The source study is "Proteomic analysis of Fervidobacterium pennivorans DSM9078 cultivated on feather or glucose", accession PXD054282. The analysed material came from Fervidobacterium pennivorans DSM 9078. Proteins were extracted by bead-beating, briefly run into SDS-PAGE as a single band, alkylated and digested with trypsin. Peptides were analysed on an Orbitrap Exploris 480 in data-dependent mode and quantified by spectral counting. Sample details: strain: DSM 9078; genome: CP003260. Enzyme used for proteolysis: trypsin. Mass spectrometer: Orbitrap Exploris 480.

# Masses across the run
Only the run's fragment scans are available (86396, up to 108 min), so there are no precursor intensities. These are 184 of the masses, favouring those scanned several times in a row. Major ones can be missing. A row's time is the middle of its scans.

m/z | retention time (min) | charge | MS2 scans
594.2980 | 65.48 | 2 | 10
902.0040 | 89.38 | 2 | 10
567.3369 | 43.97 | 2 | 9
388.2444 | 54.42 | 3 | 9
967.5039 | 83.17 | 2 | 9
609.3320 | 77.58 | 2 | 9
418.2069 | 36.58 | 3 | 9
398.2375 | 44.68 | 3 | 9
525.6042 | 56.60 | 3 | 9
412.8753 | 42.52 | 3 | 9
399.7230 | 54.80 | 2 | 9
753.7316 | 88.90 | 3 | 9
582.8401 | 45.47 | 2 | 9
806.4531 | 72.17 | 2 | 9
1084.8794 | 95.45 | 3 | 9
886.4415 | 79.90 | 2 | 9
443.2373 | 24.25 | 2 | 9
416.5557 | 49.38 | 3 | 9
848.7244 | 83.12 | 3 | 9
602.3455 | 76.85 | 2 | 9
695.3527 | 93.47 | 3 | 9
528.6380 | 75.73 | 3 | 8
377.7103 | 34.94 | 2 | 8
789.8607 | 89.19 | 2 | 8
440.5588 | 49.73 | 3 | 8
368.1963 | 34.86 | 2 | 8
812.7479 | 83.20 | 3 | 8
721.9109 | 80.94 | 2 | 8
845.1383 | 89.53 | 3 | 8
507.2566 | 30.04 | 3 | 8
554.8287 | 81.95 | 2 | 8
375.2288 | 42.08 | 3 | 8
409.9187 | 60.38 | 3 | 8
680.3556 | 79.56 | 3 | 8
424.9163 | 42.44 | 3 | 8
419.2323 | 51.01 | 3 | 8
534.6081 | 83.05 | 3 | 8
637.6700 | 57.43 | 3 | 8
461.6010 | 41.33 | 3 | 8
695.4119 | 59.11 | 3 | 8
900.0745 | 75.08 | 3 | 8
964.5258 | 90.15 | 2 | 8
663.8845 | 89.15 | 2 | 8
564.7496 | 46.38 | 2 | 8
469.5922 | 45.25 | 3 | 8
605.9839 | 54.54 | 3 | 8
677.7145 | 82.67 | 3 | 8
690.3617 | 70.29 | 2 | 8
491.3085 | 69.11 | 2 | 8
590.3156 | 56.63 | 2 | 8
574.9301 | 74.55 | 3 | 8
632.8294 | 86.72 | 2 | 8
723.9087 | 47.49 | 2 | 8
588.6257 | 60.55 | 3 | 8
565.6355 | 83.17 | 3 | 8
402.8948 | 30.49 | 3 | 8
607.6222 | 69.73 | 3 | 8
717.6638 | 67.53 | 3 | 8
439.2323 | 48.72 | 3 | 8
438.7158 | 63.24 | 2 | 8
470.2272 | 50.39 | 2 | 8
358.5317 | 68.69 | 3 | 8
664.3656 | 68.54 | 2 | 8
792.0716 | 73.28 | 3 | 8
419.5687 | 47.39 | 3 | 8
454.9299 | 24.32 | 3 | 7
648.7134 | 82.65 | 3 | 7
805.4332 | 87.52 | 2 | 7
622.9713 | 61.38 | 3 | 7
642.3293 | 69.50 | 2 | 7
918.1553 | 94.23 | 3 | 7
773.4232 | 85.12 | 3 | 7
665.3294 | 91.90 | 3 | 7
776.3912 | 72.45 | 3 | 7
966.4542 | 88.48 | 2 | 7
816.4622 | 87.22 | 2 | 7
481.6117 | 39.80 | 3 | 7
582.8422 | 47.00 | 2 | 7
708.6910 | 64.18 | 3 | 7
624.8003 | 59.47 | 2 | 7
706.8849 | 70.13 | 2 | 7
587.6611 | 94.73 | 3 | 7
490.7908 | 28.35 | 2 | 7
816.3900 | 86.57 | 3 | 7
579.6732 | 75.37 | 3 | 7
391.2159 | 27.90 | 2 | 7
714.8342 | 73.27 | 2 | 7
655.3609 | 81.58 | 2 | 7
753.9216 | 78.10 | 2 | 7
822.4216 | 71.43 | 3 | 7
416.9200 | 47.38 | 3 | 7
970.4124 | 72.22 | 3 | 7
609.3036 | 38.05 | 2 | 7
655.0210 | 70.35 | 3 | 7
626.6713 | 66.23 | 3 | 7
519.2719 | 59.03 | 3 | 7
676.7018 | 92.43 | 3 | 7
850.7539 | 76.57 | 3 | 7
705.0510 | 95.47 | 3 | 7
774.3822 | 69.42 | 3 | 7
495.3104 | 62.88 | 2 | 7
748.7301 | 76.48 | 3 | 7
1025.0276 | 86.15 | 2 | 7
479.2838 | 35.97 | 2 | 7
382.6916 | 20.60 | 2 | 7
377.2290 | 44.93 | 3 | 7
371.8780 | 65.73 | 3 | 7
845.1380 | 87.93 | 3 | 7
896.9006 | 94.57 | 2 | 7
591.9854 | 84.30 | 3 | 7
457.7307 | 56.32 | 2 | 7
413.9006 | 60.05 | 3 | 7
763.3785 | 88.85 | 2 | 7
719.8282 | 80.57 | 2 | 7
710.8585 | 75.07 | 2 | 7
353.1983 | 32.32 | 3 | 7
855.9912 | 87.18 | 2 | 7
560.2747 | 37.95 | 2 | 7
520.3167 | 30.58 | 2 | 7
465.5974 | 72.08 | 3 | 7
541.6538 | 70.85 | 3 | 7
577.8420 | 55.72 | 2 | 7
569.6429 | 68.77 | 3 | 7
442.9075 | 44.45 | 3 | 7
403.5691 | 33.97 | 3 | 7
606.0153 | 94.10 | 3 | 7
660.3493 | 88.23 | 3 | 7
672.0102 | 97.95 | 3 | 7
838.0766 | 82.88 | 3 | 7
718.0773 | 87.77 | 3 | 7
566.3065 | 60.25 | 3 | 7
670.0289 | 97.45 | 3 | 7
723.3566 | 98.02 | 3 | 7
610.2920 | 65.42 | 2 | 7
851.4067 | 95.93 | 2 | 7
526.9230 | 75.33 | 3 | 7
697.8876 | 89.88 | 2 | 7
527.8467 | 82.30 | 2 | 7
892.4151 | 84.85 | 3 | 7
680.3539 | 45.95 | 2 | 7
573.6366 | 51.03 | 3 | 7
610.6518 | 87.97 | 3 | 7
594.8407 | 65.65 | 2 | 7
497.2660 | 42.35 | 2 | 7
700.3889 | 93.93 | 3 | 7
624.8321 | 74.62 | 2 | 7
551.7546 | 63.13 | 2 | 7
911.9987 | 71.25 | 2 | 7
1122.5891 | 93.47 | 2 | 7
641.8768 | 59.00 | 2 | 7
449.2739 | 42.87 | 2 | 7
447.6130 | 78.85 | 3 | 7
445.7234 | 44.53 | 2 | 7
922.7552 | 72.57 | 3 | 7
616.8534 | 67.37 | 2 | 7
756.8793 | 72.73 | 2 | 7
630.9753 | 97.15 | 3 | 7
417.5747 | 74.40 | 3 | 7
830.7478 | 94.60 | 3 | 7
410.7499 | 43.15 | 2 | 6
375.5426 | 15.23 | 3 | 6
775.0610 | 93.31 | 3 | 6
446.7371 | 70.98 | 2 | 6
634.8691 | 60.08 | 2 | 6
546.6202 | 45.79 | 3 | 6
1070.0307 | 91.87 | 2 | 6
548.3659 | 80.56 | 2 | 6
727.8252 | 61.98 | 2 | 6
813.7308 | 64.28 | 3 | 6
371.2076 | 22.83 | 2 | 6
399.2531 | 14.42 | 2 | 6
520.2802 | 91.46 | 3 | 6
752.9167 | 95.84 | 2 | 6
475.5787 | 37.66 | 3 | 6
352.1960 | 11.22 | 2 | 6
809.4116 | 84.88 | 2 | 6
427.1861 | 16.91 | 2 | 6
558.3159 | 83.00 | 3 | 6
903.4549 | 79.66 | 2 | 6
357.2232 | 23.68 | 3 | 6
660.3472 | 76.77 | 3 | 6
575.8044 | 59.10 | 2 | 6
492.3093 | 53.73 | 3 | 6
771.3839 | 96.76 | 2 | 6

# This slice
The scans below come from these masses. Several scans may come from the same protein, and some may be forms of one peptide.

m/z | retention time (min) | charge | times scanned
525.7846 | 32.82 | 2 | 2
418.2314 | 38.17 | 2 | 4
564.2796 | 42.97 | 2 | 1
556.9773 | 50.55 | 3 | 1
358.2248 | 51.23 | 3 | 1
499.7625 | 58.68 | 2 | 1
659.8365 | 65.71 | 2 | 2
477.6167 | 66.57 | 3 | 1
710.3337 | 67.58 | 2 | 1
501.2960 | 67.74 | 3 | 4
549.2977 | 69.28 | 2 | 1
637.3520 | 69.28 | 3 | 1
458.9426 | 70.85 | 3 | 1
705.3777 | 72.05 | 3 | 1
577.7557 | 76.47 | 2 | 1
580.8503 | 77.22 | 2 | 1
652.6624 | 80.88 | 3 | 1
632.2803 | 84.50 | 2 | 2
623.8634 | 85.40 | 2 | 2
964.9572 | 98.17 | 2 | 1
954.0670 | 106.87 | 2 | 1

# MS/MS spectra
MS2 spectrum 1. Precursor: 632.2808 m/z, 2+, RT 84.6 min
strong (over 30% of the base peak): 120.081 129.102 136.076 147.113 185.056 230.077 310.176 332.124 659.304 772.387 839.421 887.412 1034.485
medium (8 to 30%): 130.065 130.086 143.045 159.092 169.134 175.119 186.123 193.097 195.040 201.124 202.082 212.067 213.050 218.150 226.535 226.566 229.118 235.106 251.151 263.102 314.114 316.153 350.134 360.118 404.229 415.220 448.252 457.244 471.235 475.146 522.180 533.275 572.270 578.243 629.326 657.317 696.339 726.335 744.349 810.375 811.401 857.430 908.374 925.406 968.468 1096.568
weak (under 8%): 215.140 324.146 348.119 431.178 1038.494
First choice: DNFDLSDFYK (prob. 0.99)
Source protein: Carbohydrate ABC transporter substrate-binding protein, CUT1 family (Ferpe_1601, H9UDR7)
Annotated peaks: F immonium (120.081); y1-H2O (129.102); y1-NH3 (130.086); Y immonium (136.076); y1 (147.113); LS internal (201.124); a2 (202.082); b2-H2O (212.067); b2-NH3 (213.050); DL internal (229.118); b2 (230.077); FD-CO internal (235.106); FD internal (263.102); y2 (310.176); SDF-H2O internal (332.124); SDF internal (350.134); b3-NH3 (360.118); DLSD internal (431.178); y3 (457.244); b4-NH3 (475.146); y4 (572.270); y5 (659.304); y6 (772.387); y7 (887.412); y8 (1034.485)
Probable co-eluting peptide: GYLHWSIIDNYEWAK (3+), giving y2 (218.150); y3 (404.229); b4 (471.235); y4 (533.275); b5 (657.317); y5 (696.339); b6 (744.349); y6 (810.375); b7 (857.430); y7 (925.406); y8 (1038.494)

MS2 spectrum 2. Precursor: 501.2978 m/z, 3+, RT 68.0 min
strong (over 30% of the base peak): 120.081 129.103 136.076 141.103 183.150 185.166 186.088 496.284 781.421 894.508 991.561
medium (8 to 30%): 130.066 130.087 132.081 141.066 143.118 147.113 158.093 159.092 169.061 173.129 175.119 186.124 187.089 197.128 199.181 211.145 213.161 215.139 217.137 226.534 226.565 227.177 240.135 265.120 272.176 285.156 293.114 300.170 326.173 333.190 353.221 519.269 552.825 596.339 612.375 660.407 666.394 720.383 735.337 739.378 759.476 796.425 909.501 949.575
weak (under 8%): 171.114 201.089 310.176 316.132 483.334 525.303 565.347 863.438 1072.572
First choice: ANVLLPLDTYVKR (prob. 0.99)
Source protein: Carbohydrate ABC transporter substrate-binding protein, CUT1 family (Ferpe_1601, H9UDR7)
Annotated peaks: Y immonium (136.076); a2 (158.093); b2-NH3 (169.061); y1 (175.119); b2 (186.088); b2 isotope (187.089); b3 (285.156); PLD internal (326.173); y8^2+ (496.284); y9^2+ (552.825); y4 (565.347); y5 (666.394); y6 (781.421); y7 (894.508); y8 (991.561)
Probable co-eluting peptide: LWEYLAEASKYK (3+), giving y1 (147.113); b2 (300.170); y2 (310.176); y4 (525.303); y5 (596.339); y7 (796.425); y8 (909.501); y9 (1072.572)

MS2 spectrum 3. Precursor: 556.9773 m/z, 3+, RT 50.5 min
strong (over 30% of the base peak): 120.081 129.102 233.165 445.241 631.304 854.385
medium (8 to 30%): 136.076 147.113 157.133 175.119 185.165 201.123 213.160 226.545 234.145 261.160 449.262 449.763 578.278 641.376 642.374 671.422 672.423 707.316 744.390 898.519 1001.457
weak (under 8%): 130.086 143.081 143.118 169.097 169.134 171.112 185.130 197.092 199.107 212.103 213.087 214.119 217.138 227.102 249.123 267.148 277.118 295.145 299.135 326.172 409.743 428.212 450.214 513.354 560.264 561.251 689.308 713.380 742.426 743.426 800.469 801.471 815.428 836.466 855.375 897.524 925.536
First choice: LVKPDLSTALGEPNSK (prob. 0.90)
Source protein: Carbohydrate ABC transporter substrate-binding protein, CUT1 family (Ferpe_1601, H9UDR7)
Annotated peaks: y1-H2O (129.102); y1-NH3 (130.086); y1 (147.113); a2 (185.165); b2 (213.160); y4-H2O^2+ (214.119); y2 (234.145); PNS internal (299.135); PDL internal (326.172); y4-NH3 (428.212); y4 (445.241); y6 (631.304); y7 (744.390); y8 (815.428); b9 (925.536)
Probable co-eluting peptide: LFFEQSESK (2+), giving b2 (261.160); y5 (578.278); y6 (707.316); y7 (854.385); y8 (1001.457)

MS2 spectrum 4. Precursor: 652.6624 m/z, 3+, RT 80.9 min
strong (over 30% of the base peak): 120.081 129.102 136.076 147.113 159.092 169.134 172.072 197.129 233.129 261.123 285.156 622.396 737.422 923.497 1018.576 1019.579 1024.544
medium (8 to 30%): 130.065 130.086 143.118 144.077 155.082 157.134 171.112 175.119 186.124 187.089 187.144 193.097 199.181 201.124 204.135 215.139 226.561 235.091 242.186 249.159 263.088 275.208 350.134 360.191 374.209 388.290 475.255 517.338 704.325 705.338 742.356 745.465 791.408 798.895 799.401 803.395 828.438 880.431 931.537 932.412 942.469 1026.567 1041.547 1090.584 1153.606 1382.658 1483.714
First choice: VPYLTNDETWDSFLKK (prob. 0.99)
Source protein: Carbohydrate ABC transporter substrate-binding protein, CUT1 family (Ferpe_1601, H9UDR7)
Annotated peaks: F immonium (120.081); y1-H2O (129.102); y1-NH3 (130.086); Y immonium (136.076); y1 (147.113); W immonium (159.092); a2 (169.134); LT-CO internal (187.144); b2 (197.129); LT internal (215.139); PY-CO internal (233.129); LK internal (242.186); PY internal (261.123); y2 (275.208); DSF internal (350.134); b3 (360.191); PYL internal (374.209); y3 (388.290); PYLT internal (475.255); y5 (622.396); PYLTND internal (704.325); y6 (737.422); y12^2+ (742.356); y13^2+ (798.895); y13^2+ isotope (799.401); b7 (803.395); y14^2+ (880.431); y7 (923.497); y8 (1024.544); y11 (1382.658); y12 (1483.714)

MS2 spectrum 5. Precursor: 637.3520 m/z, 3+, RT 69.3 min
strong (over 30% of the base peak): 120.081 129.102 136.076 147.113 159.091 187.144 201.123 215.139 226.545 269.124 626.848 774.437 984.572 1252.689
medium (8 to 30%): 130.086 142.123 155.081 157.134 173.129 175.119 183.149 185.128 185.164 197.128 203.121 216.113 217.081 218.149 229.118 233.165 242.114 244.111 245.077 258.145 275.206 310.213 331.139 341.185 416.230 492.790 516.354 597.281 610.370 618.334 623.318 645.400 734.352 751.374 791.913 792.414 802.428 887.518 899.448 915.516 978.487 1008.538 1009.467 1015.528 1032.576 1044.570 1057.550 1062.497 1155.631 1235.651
First choice: ITISGWPGNPIEEGAIKK (prob. 0.99)
Source protein: Carbohydrate ABC transporter substrate-binding protein, CUT1 family (Ferpe_1601, H9UDR7)
Annotated peaks: y1-H2O (129.102); y1-NH3 (130.086); y1 (147.113); PG internal (155.081); AI-CO internal (157.134); W immonium (159.091); IS-CO internal (173.129); AI internal (185.128); a2 (187.144); b2-H2O (197.128); IS internal (201.123); b2 (215.139); ISG internal (258.145); PGN internal (269.124); y2 (275.206); b3-H2O (310.213); SGW internal (331.139); y9^2+ (492.790); y5 (516.354); y12-NH3^2+ (618.334); y12^2+ (626.848); y6 (645.400); y7 (774.437); y15^2+ (791.913); y15^2+ isotope (792.414); y8 (887.518); y9 (984.572); y11 (1155.631); y12-NH3 (1235.651); y12 (1252.689)

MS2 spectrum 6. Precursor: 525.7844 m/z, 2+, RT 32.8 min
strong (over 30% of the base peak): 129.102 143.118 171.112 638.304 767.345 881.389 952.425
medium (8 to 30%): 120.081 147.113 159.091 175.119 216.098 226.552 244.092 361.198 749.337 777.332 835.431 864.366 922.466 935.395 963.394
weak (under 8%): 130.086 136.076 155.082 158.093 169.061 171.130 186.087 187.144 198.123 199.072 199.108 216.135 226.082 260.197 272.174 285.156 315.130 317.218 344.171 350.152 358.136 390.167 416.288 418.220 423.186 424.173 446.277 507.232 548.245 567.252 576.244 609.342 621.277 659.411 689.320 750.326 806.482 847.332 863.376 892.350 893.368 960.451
First choice: KSPEYWIK (prob. 0.90)
Source protein: Haloacid dehalogenase superfamily enzyme, subfamily IA (Ferpe_1447, H9UDC3)
Annotated peaks: y1-H2O (129.102); y1-NH3 (130.086); Y immonium (136.076); y1 (147.113); W immonium (159.091); b2-H2O (198.123); b2-NH3 (199.108); b2 (216.135); y2 (260.197); y6^2+ (418.220); y3 (446.277); y4 (609.342); y6 (835.431); y7 (922.466)

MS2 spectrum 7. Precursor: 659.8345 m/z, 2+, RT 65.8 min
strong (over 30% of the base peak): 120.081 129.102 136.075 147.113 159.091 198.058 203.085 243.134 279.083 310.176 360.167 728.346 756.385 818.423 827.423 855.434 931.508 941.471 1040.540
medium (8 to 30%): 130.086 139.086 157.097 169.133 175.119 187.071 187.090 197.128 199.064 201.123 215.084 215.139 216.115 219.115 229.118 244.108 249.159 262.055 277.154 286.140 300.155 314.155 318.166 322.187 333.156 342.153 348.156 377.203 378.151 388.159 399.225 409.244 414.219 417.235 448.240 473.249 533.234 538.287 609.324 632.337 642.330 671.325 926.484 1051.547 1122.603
First choice: GSGWLGEAIATEK (prob. 0.85)
Source protein: Carbohydrate ABC transporter substrate-binding protein, CUT1 family (Ferpe_1601, H9UDR7)
Annotated peaks: y1-H2O (129.102); y1-NH3 (130.086); y1 (147.113); W immonium (159.091); a4 (360.167); y3 (377.203); b4 (388.159); y4 (448.240); y8 (818.423); y9 (931.508)

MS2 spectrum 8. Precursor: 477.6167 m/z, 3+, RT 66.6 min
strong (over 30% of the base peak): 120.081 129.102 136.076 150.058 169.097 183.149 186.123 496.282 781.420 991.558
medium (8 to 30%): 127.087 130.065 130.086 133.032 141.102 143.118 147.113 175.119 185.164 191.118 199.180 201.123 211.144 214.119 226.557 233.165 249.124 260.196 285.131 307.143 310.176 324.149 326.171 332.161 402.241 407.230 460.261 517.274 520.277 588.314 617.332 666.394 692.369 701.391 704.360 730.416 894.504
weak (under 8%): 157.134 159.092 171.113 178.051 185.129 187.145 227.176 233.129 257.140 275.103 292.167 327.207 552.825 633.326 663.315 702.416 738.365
Relative to scan 2, the neutral mass is about 71.04 Da lighter. The peaks in common include that scan's y1, y5, y6, y7, y8, y8^2+ and y9^2+. Moved by the same mass: that scan's b3 to 214.119 (b2 here).
First choice: NVLLPLDTYVKR (prob. 0.99)
Source protein: Carbohydrate ABC transporter substrate-binding protein, CUT1 family (Ferpe_1601, H9UDR7)
Annotated peaks: Y immonium (136.076); y1 (175.119); a2 (186.123); b2 (214.119); b3-NH3 (310.176); PLD internal (326.171); b3 (327.207); y8^2+ (496.282); y9^2+ (552.825); y5 (666.394); y6 (781.420); y7 (894.504); y8 (991.558)

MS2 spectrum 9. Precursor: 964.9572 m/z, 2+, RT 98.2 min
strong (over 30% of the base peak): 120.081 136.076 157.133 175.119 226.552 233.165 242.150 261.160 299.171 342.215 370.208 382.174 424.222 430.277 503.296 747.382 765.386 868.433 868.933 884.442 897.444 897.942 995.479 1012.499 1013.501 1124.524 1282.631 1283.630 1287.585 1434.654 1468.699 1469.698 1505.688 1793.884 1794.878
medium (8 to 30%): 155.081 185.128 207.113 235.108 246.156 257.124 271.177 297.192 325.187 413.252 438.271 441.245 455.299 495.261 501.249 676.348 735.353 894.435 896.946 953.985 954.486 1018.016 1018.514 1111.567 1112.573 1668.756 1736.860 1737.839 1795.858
First choice: LFYAFYETEFDQLSR (prob. 0.99)
Source protein: Haloacid dehalogenase superfamily enzyme, subfamily IA (Ferpe_1447, H9UDC3)
Annotated peaks: F immonium (120.081); Y immonium (136.076); y1 (175.119); a2 (233.165); b2 (261.160); FYA internal (382.174); b3 (424.222); b4 (495.261); y4 (503.296); y6-H2O (747.382); y6 (765.386); y7 (894.435); y8 (995.479); y9 (1124.524); y10 (1287.585); y11 (1434.654); y12 (1505.688); y13 (1668.756)
Probable co-eluting peptide: AIGAGLAMGIGAIGPGIGEGNVGAHAMDAIAR (3+), giving b2 (185.128); b3 (242.150); y2 (246.156); b5 (370.208); y4 (430.277); y6 (676.348); y8 (884.442); y10 (1012.499); y11 (1111.567); y13 (1282.631); y15 (1468.699)

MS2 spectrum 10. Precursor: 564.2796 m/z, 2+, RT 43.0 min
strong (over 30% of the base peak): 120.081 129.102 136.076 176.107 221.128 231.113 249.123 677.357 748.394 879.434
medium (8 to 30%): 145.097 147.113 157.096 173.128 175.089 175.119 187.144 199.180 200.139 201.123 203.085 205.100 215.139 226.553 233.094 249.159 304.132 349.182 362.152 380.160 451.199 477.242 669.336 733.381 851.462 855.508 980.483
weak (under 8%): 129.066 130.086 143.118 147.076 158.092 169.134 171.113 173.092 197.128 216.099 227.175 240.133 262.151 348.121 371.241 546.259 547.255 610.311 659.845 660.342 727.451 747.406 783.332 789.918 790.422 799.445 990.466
First choice: FTMAISQSSR (prob. 0.99)
Source protein: Haloacid dehalogenase superfamily enzyme, subfamily IA (Ferpe_1447, H9UDC3)
Annotated peaks: F immonium (120.081); y1-NH3 (158.092); IS-CO internal (173.128); MA-CO internal (175.089); y1 (175.119); IS internal (201.123); MA internal (203.085); TM-CO internal (205.100); SQ internal (216.099); a2 (221.128); b2-H2O (231.113); TM internal (233.094); b2 (249.123); y2 (262.151); TMA internal (304.132); y3 (349.182); b3-H2O (362.152); b3 (380.160); b4 (451.199); y4 (477.242); y5-H2O (546.259); y6 (677.357); y7 (748.394); y8 (879.434); y9 (980.483)

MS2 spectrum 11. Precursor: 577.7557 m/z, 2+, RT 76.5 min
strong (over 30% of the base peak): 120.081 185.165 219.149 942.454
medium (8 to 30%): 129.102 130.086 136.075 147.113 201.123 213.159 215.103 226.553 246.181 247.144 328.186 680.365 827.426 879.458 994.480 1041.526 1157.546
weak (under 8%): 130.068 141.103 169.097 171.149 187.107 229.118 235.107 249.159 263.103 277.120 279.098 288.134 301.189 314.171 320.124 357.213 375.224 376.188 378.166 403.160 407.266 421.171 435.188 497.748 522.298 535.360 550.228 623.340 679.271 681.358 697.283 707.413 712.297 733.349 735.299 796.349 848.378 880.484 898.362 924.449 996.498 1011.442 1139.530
First choice: no confident match

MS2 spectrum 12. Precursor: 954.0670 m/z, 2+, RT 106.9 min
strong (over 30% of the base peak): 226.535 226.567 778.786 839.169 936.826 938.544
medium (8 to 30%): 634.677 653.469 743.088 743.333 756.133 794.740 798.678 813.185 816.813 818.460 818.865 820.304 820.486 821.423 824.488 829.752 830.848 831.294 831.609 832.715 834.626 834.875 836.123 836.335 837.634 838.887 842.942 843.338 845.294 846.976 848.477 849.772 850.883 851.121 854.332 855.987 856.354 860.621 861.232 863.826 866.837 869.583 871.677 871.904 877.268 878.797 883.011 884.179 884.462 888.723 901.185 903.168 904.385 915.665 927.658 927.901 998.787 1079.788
First choice: no confident match

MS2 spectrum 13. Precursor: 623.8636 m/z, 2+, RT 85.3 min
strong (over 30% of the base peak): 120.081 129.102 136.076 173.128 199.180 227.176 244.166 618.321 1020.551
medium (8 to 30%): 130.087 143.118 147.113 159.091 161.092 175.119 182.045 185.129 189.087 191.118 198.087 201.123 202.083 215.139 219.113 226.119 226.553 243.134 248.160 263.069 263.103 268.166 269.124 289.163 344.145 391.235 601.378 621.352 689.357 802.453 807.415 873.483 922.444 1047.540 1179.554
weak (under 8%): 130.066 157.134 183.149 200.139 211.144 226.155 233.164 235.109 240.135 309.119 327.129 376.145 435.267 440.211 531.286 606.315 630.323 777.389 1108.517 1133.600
First choice: LIFASNPLFPK (prob. 0.99)
Source protein: Haloacid dehalogenase superfamily enzyme, subfamily IA (Ferpe_1447, H9UDC3)
Annotated peaks: F immonium (120.081); y1-H2O (129.102); y1-NH3 (130.087); y1 (147.113); a2 (199.180); y2-H2O (226.155); b2 (227.176); y2 (244.166); y3 (391.235); y5 (601.378); y7 (802.453); y8 (873.483); y9 (1020.551)

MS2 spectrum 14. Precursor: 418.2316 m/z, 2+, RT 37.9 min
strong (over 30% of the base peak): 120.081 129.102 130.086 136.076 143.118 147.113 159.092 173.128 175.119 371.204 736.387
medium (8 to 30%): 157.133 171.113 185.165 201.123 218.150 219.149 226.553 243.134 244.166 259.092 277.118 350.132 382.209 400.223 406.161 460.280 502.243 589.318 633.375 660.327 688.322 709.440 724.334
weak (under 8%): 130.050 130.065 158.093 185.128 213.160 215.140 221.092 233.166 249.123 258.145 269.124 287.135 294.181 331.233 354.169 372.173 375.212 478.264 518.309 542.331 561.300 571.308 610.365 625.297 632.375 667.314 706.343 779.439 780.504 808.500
First choice: VFEELAK (prob. 0.99)
Source protein: Carbohydrate ABC transporter substrate-binding protein, CUT1 family (Ferpe_1601, H9UDR7)
Annotated peaks: F immonium (120.081); y1-H2O (129.102); y1-NH3 (130.086); y1 (147.113); y2-NH3 (201.123); y2 (218.150); a2 (219.149); y3 (331.233); EEL internal (372.173); FEE internal (406.161); y4 (460.280); y5-H2O (571.308); y5 (589.318); y6 (736.387)

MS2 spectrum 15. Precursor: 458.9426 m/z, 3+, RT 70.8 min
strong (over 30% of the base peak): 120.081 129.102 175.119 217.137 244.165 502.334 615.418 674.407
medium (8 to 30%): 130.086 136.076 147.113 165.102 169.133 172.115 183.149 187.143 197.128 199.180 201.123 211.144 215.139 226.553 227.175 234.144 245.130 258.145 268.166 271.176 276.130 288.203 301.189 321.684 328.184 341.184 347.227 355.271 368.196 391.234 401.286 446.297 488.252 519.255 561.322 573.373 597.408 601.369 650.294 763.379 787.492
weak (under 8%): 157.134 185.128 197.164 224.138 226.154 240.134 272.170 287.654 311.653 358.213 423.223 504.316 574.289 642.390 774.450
Relative to scan 13, the neutral mass is about 128.09 Da heavier. The peaks in common include scan 13's y1, y2, y3 and y5. Moved by the same mass: scan 13's b2 to 355.271 (b3 here).
First choice: KLIFASNPLFPK (prob. 0.99)
Source protein: Haloacid dehalogenase superfamily enzyme, subfamily IA (Ferpe_1447, H9UDC3)
Annotated peaks: F immonium (120.081); y1-H2O (129.102); y1-NH3 (130.086); y1 (147.113); b3-H2O^2+ (169.133); y2-H2O (226.154); y2 (244.165); y5^2+ (301.189); b3 (355.271); y6^2+ (358.213); y3 (391.234); b4 (502.334); y4 (504.316); b5 (573.373); y5 (601.369); b6-H2O (642.390); b7 (774.450)
Probable co-eluting peptide: MLIDVLSK (2+), giving y2 (234.144); b2 (245.130); y3 (347.227); y4 (446.297); y5 (561.322); y6 (674.407); y7 (787.492)

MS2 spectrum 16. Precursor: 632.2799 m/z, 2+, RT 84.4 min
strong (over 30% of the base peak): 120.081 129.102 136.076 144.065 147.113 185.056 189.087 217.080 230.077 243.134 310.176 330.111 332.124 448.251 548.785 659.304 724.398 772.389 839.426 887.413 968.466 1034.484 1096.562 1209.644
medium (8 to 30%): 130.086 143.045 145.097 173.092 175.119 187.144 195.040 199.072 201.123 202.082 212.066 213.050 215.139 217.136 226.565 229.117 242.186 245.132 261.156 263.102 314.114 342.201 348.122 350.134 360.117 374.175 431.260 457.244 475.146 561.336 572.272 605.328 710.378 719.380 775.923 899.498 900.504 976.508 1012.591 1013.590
Same precursor as scan 1 and at about the same time. Shared peaks include scan 1's y1, y2, y3, y4, y5, y6, y7 and y8.
First choice: DNFDLSDFYK (prob. 0.99)
Source protein: Carbohydrate ABC transporter substrate-binding protein, CUT1 family (Ferpe_1601, H9UDR7)
Annotated peaks: F immonium (120.081); y1-H2O (129.102); y1-NH3 (130.086); Y immonium (136.076); y1 (147.113); a2 (202.082); b2-H2O (212.066); b2-NH3 (213.050); b2 (230.077); y2 (310.176); SDF-H2O internal (332.124); SDF internal (350.134); b3-NH3 (360.117); y3 (457.244); b4-NH3 (475.146); y4 (572.272); y5 (659.304); y6 (772.389); y7 (887.413); y8 (1034.484)

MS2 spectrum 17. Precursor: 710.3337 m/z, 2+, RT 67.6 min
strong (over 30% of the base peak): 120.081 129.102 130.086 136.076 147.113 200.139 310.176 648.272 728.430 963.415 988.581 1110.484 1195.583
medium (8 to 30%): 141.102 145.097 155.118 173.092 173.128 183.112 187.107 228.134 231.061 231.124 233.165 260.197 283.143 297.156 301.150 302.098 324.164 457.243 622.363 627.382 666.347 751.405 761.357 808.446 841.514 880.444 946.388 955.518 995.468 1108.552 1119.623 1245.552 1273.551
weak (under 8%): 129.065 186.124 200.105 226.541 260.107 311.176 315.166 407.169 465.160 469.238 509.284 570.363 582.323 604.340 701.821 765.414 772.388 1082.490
Compared with scan 1, the neutral mass is about 156.11 Da heavier. The peaks in common include scan 1's y1, y2, y3 and y6.
First choice: RDNFDLSDFYK (prob. 0.99)
Source protein: Carbohydrate ABC transporter substrate-binding protein, CUT1 family (Ferpe_1601, H9UDR7)
Annotated peaks: F immonium (120.081); y1-H2O (129.102); y1-NH3 (130.086); Y immonium (136.076); y1 (147.113); y2 (310.176); y3 (457.243); b5 (648.272); prec-NH3^2+ (701.821); b6 (761.357); y6 (772.388); b8-NH3 (946.388); b8 (963.415); a9 (1082.490); b9 (1110.484); y10-H2O (1245.552); b10 (1273.551)
Probable co-eluting peptide: TAQMFITGPNVIK (2+), giving b2 (173.092); y2 (260.197); b3 (301.150); y5 (570.363); y6 (627.382); y7 (728.430); y8 (841.514); y9 (988.581); y10 (1119.623)

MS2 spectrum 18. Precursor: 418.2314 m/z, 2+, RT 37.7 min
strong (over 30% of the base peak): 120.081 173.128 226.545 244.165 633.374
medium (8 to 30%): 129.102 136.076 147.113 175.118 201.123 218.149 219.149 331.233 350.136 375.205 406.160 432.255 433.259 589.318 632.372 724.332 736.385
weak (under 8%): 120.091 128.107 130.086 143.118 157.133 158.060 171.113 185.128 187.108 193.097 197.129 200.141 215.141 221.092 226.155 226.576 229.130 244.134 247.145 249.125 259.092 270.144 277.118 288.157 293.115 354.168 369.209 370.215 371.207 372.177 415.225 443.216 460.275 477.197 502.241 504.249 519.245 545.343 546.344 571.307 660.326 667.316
Same precursor as scan 14 and at about the same time. The peaks in common include scan 14's y1, y2, y3, y4, y5 and y6.
First choice: VFEELAK (prob. 0.99)
Source protein: Carbohydrate ABC transporter substrate-binding protein, CUT1 family (Ferpe_1601, H9UDR7)
Annotated peaks: F immonium (120.081); y1-H2O (129.102); y1-NH3 (130.086); y1 (147.113); y2-H2O (200.141); y2-NH3 (201.123); y2 (218.149); a2 (219.149); b2 (247.145); y3 (331.233); EEL-H2O internal (354.168); EEL internal (372.177); FEE internal (406.160); y4 (460.275); FEEL internal (519.245); y5-H2O (571.307); y5 (589.318); y6 (736.385)

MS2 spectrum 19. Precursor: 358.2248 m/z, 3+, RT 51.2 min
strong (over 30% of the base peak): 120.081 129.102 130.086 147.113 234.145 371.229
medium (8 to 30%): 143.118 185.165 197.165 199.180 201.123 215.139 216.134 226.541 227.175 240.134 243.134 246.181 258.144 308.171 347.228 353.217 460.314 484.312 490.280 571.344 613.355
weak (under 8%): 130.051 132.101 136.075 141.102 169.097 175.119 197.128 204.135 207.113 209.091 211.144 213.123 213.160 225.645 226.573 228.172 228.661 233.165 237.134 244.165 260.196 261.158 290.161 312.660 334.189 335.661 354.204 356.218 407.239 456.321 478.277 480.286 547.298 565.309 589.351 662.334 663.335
First choice: KELIELISK (prob. 0.99)
Source protein: Haloacid dehalogenase superfamily enzyme, subfamily IA (Ferpe_1447, H9UDC3)
Annotated peaks: y1-H2O (129.102); y1-NH3 (130.086); y1 (147.113); LI-CO internal (199.180); IS internal (201.123); EL-CO internal (215.139); y2-H2O (216.134); LI internal (227.175); y2 (234.145); b2-H2O (240.134); EL internal (243.134); b2 (258.144); y3 (347.228); b3-H2O (353.217); b3-NH3 (354.204); ELI internal (356.218); b3 (371.229); a4 (456.321); y4 (460.314); b4 (484.312); y5-H2O (571.344); y5 (589.351); b5 (613.355)
Probable co-eluting peptide: GIHVASFIVK (3+), giving y2 (246.181); b3 (308.171); b4 (407.239); b5 (478.277); b6 (565.309)

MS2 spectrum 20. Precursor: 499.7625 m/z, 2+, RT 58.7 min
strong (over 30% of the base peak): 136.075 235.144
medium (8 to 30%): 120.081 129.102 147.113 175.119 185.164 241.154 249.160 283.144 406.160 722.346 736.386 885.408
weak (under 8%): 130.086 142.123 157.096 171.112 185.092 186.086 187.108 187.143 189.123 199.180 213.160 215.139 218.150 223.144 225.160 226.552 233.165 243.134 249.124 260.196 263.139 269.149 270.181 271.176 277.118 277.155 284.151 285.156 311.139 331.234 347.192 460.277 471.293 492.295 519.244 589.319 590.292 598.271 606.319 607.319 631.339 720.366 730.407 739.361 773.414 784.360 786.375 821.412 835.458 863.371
Against scan 14, this peptide measures about 163.06 Da heavier. The peaks in common include that scan's y1, y2, y3, y4, y5 and y6.
First choice: YVFEELAK (prob. 0.99)
Source protein: Carbohydrate ABC transporter substrate-binding protein, CUT1 family (Ferpe_1601, H9UDR7)
Annotated peaks: F immonium (120.081); y1-H2O (129.102); y1-NH3 (130.086); Y immonium (136.075); y1 (147.113); EL-CO internal (215.139); y2 (218.150); a2 (235.144); EL internal (243.134); FE-CO internal (249.124); b2 (263.139); FE internal (277.118); y3 (331.234); FEE internal (406.160); y4 (460.277); FEEL internal (519.244); y5 (589.319); y6 (736.386); y7 (835.458)

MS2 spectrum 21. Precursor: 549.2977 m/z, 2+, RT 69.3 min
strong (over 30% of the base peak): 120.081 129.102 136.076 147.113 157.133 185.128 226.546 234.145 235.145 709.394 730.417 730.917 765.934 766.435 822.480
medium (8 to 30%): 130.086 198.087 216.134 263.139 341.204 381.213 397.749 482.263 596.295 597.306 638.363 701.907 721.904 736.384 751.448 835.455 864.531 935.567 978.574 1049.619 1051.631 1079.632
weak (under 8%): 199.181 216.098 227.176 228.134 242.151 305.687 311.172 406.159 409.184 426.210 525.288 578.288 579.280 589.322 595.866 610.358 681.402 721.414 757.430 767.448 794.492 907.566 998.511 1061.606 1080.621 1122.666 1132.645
Compared with scan 20, this peptide measures about 99.07 Da heavier. Shared peaks include scan 20's y1, y5, y6 and y7.
First choice: VYVFEELAK (prob. 0.85)
Source protein: Carbohydrate ABC transporter substrate-binding protein, CUT1 family (Ferpe_1601, H9UDR7)
Annotated peaks: F immonium (120.081); y1-H2O (129.102); y1-NH3 (130.086); Y immonium (136.076); y1 (147.113); a2 (235.145); b2 (263.139); FEE internal (406.159); y5 (589.322); y6 (736.384); y7 (835.455); y8 (998.511)

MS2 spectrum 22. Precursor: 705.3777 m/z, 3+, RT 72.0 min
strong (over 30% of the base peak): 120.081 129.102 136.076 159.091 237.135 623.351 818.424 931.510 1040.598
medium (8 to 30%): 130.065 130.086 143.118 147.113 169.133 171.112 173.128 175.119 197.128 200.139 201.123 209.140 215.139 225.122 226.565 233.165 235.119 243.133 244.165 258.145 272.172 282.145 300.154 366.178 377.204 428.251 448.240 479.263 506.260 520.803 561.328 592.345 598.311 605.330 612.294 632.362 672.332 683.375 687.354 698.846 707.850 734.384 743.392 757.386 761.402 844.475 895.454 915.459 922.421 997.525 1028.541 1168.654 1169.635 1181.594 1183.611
Against scan 7, this peptide measures about 795.46 Da heavier. Shared peaks include scan 7's y1, y3, y4, y8 and y9. Shifted by that mass: scan 7's b4 to 1183.611 (b12 here).
First choice: VAKEPSALGSGWLGEAIATEK (prob. 0.99)
Source protein: Carbohydrate ABC transporter substrate-binding protein, CUT1 family (Ferpe_1601, H9UDR7)
Annotated peaks: y1-H2O (129.102); y1-NH3 (130.086); a2 (143.118); y1 (147.113); W immonium (159.091); b2 (171.112); y2-H2O (258.145); LGE-H2O internal (282.145); LGE internal (300.154); y3 (377.204); b4 (428.251); y4 (448.240); y5 (561.328); y6 (632.362); b7 (683.375); y7-H2O (743.392); y7 (761.402); y8 (818.424); y9 (931.510); b11 (997.525); b12 (1183.611)

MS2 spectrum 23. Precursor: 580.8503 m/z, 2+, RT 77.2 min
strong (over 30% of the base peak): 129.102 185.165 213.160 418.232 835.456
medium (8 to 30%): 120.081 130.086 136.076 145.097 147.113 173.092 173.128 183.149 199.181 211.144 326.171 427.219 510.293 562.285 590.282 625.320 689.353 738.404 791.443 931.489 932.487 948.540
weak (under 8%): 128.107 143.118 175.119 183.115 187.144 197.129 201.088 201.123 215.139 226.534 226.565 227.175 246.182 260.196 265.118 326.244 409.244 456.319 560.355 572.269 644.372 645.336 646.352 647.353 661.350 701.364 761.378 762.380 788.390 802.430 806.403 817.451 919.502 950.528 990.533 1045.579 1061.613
First choice: VLLPLDTYVK (prob. 0.99)
Source protein: Carbohydrate ABC transporter substrate-binding protein, CUT1 family (Ferpe_1601, H9UDR7)
Annotated peaks: y1-H2O (129.102); y1-NH3 (130.086); Y immonium (136.076); y1 (147.113); LP-CO internal (183.149); a2 (185.165); LL-CO internal (199.181); LP internal (211.144); b2 (213.160); LL internal (227.175); y2 (246.182); TY internal (265.118); PLD internal (326.171); b3 (326.244); y3 (409.244); y7^2+ (418.232); PLDT internal (427.219); y4 (510.293); PLDTY internal (590.282); y5 (625.320); PLDTYV internal (689.353); y6 (738.404); y7-H2O (817.451); y7 (835.456); y8 (948.540)

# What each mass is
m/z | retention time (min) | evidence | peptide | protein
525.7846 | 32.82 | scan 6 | KSPEYWIK | Haloacid dehalogenase superfamily enzyme, subfamily IA (H9UDC3)
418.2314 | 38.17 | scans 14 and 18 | VFEELAK | Carbohydrate ABC transporter substrate-binding protein, CUT1 family (H9UDR7)
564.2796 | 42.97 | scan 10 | FTMAISQSSR | Haloacid dehalogenase superfamily enzyme, subfamily IA (H9UDC3)
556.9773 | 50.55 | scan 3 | LVKPDLSTALGEPNSK | Carbohydrate ABC transporter substrate-binding protein, CUT1 family (H9UDR7)
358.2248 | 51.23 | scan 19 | KELIELISK | Haloacid dehalogenase superfamily enzyme, subfamily IA (H9UDC3)
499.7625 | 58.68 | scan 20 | YVFEELAK | Carbohydrate ABC transporter substrate-binding protein, CUT1 family (H9UDR7)
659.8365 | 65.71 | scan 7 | GSGWLGEAIATEK | Carbohydrate ABC transporter substrate-binding protein, CUT1 family (H9UDR7)
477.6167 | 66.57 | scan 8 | NVLLPLDTYVKR | Carbohydrate ABC transporter substrate-binding protein, CUT1 family (H9UDR7)
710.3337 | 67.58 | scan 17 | RDNFDLSDFYK | Carbohydrate ABC transporter substrate-binding protein, CUT1 family (H9UDR7)
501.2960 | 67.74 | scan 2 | ANVLLPLDTYVKR | Carbohydrate ABC transporter substrate-binding protein, CUT1 family (H9UDR7)
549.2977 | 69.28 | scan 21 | VYVFEELAK | Carbohydrate ABC transporter substrate-binding protein, CUT1 family (H9UDR7)
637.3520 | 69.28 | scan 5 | ITISGWPGNPIEEGAIKK | Carbohydrate ABC transporter substrate-binding protein, CUT1 family (H9UDR7)
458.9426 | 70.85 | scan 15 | KLIFASNPLFPK | Haloacid dehalogenase superfamily enzyme, subfamily IA (H9UDC3)
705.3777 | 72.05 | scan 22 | VAKEPSALGSGWLGEAIATEK | Carbohydrate ABC transporter substrate-binding protein, CUT1 family (H9UDR7)
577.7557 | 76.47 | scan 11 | no label | -
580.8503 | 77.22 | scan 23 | VLLPLDTYVK | Carbohydrate ABC transporter substrate-binding protein, CUT1 family (H9UDR7)
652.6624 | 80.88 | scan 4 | VPYLTNDETWDSFLKK | Carbohydrate ABC transporter substrate-binding protein, CUT1 family (H9UDR7)
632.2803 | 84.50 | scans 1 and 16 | DNFDLSDFYK | Carbohydrate ABC transporter substrate-binding protein, CUT1 family (H9UDR7)
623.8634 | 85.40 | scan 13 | LIFASNPLFPK | Haloacid dehalogenase superfamily enzyme, subfamily IA (H9UDC3)
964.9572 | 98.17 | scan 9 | LFYAFYETEFDQLSR | Haloacid dehalogenase superfamily enzyme, subfamily IA (H9UDC3)
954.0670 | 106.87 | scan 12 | no label | -

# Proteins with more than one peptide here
- Scans 1, 2, 3, 4, 5, 7, 8, 14, 16, 17, 18, 20, 21, 22 and 23: 13 peptides of Carbohydrate ABC transporter substrate-binding protein, CUT1 family (Ferpe_1601, H9UDR7). These scans cover residues 23-40, 87-118, 154-169, 202-217 and 232-252 of its 408 residues.
- Scans 6, 9, 10, 13, 15 and 19: 6 peptides of Haloacid dehalogenase superfamily enzyme, subfamily IA (Ferpe_1447, H9UDC3). These scans cover residues 72-104, 110-118 and 122-133 of its 215 residues.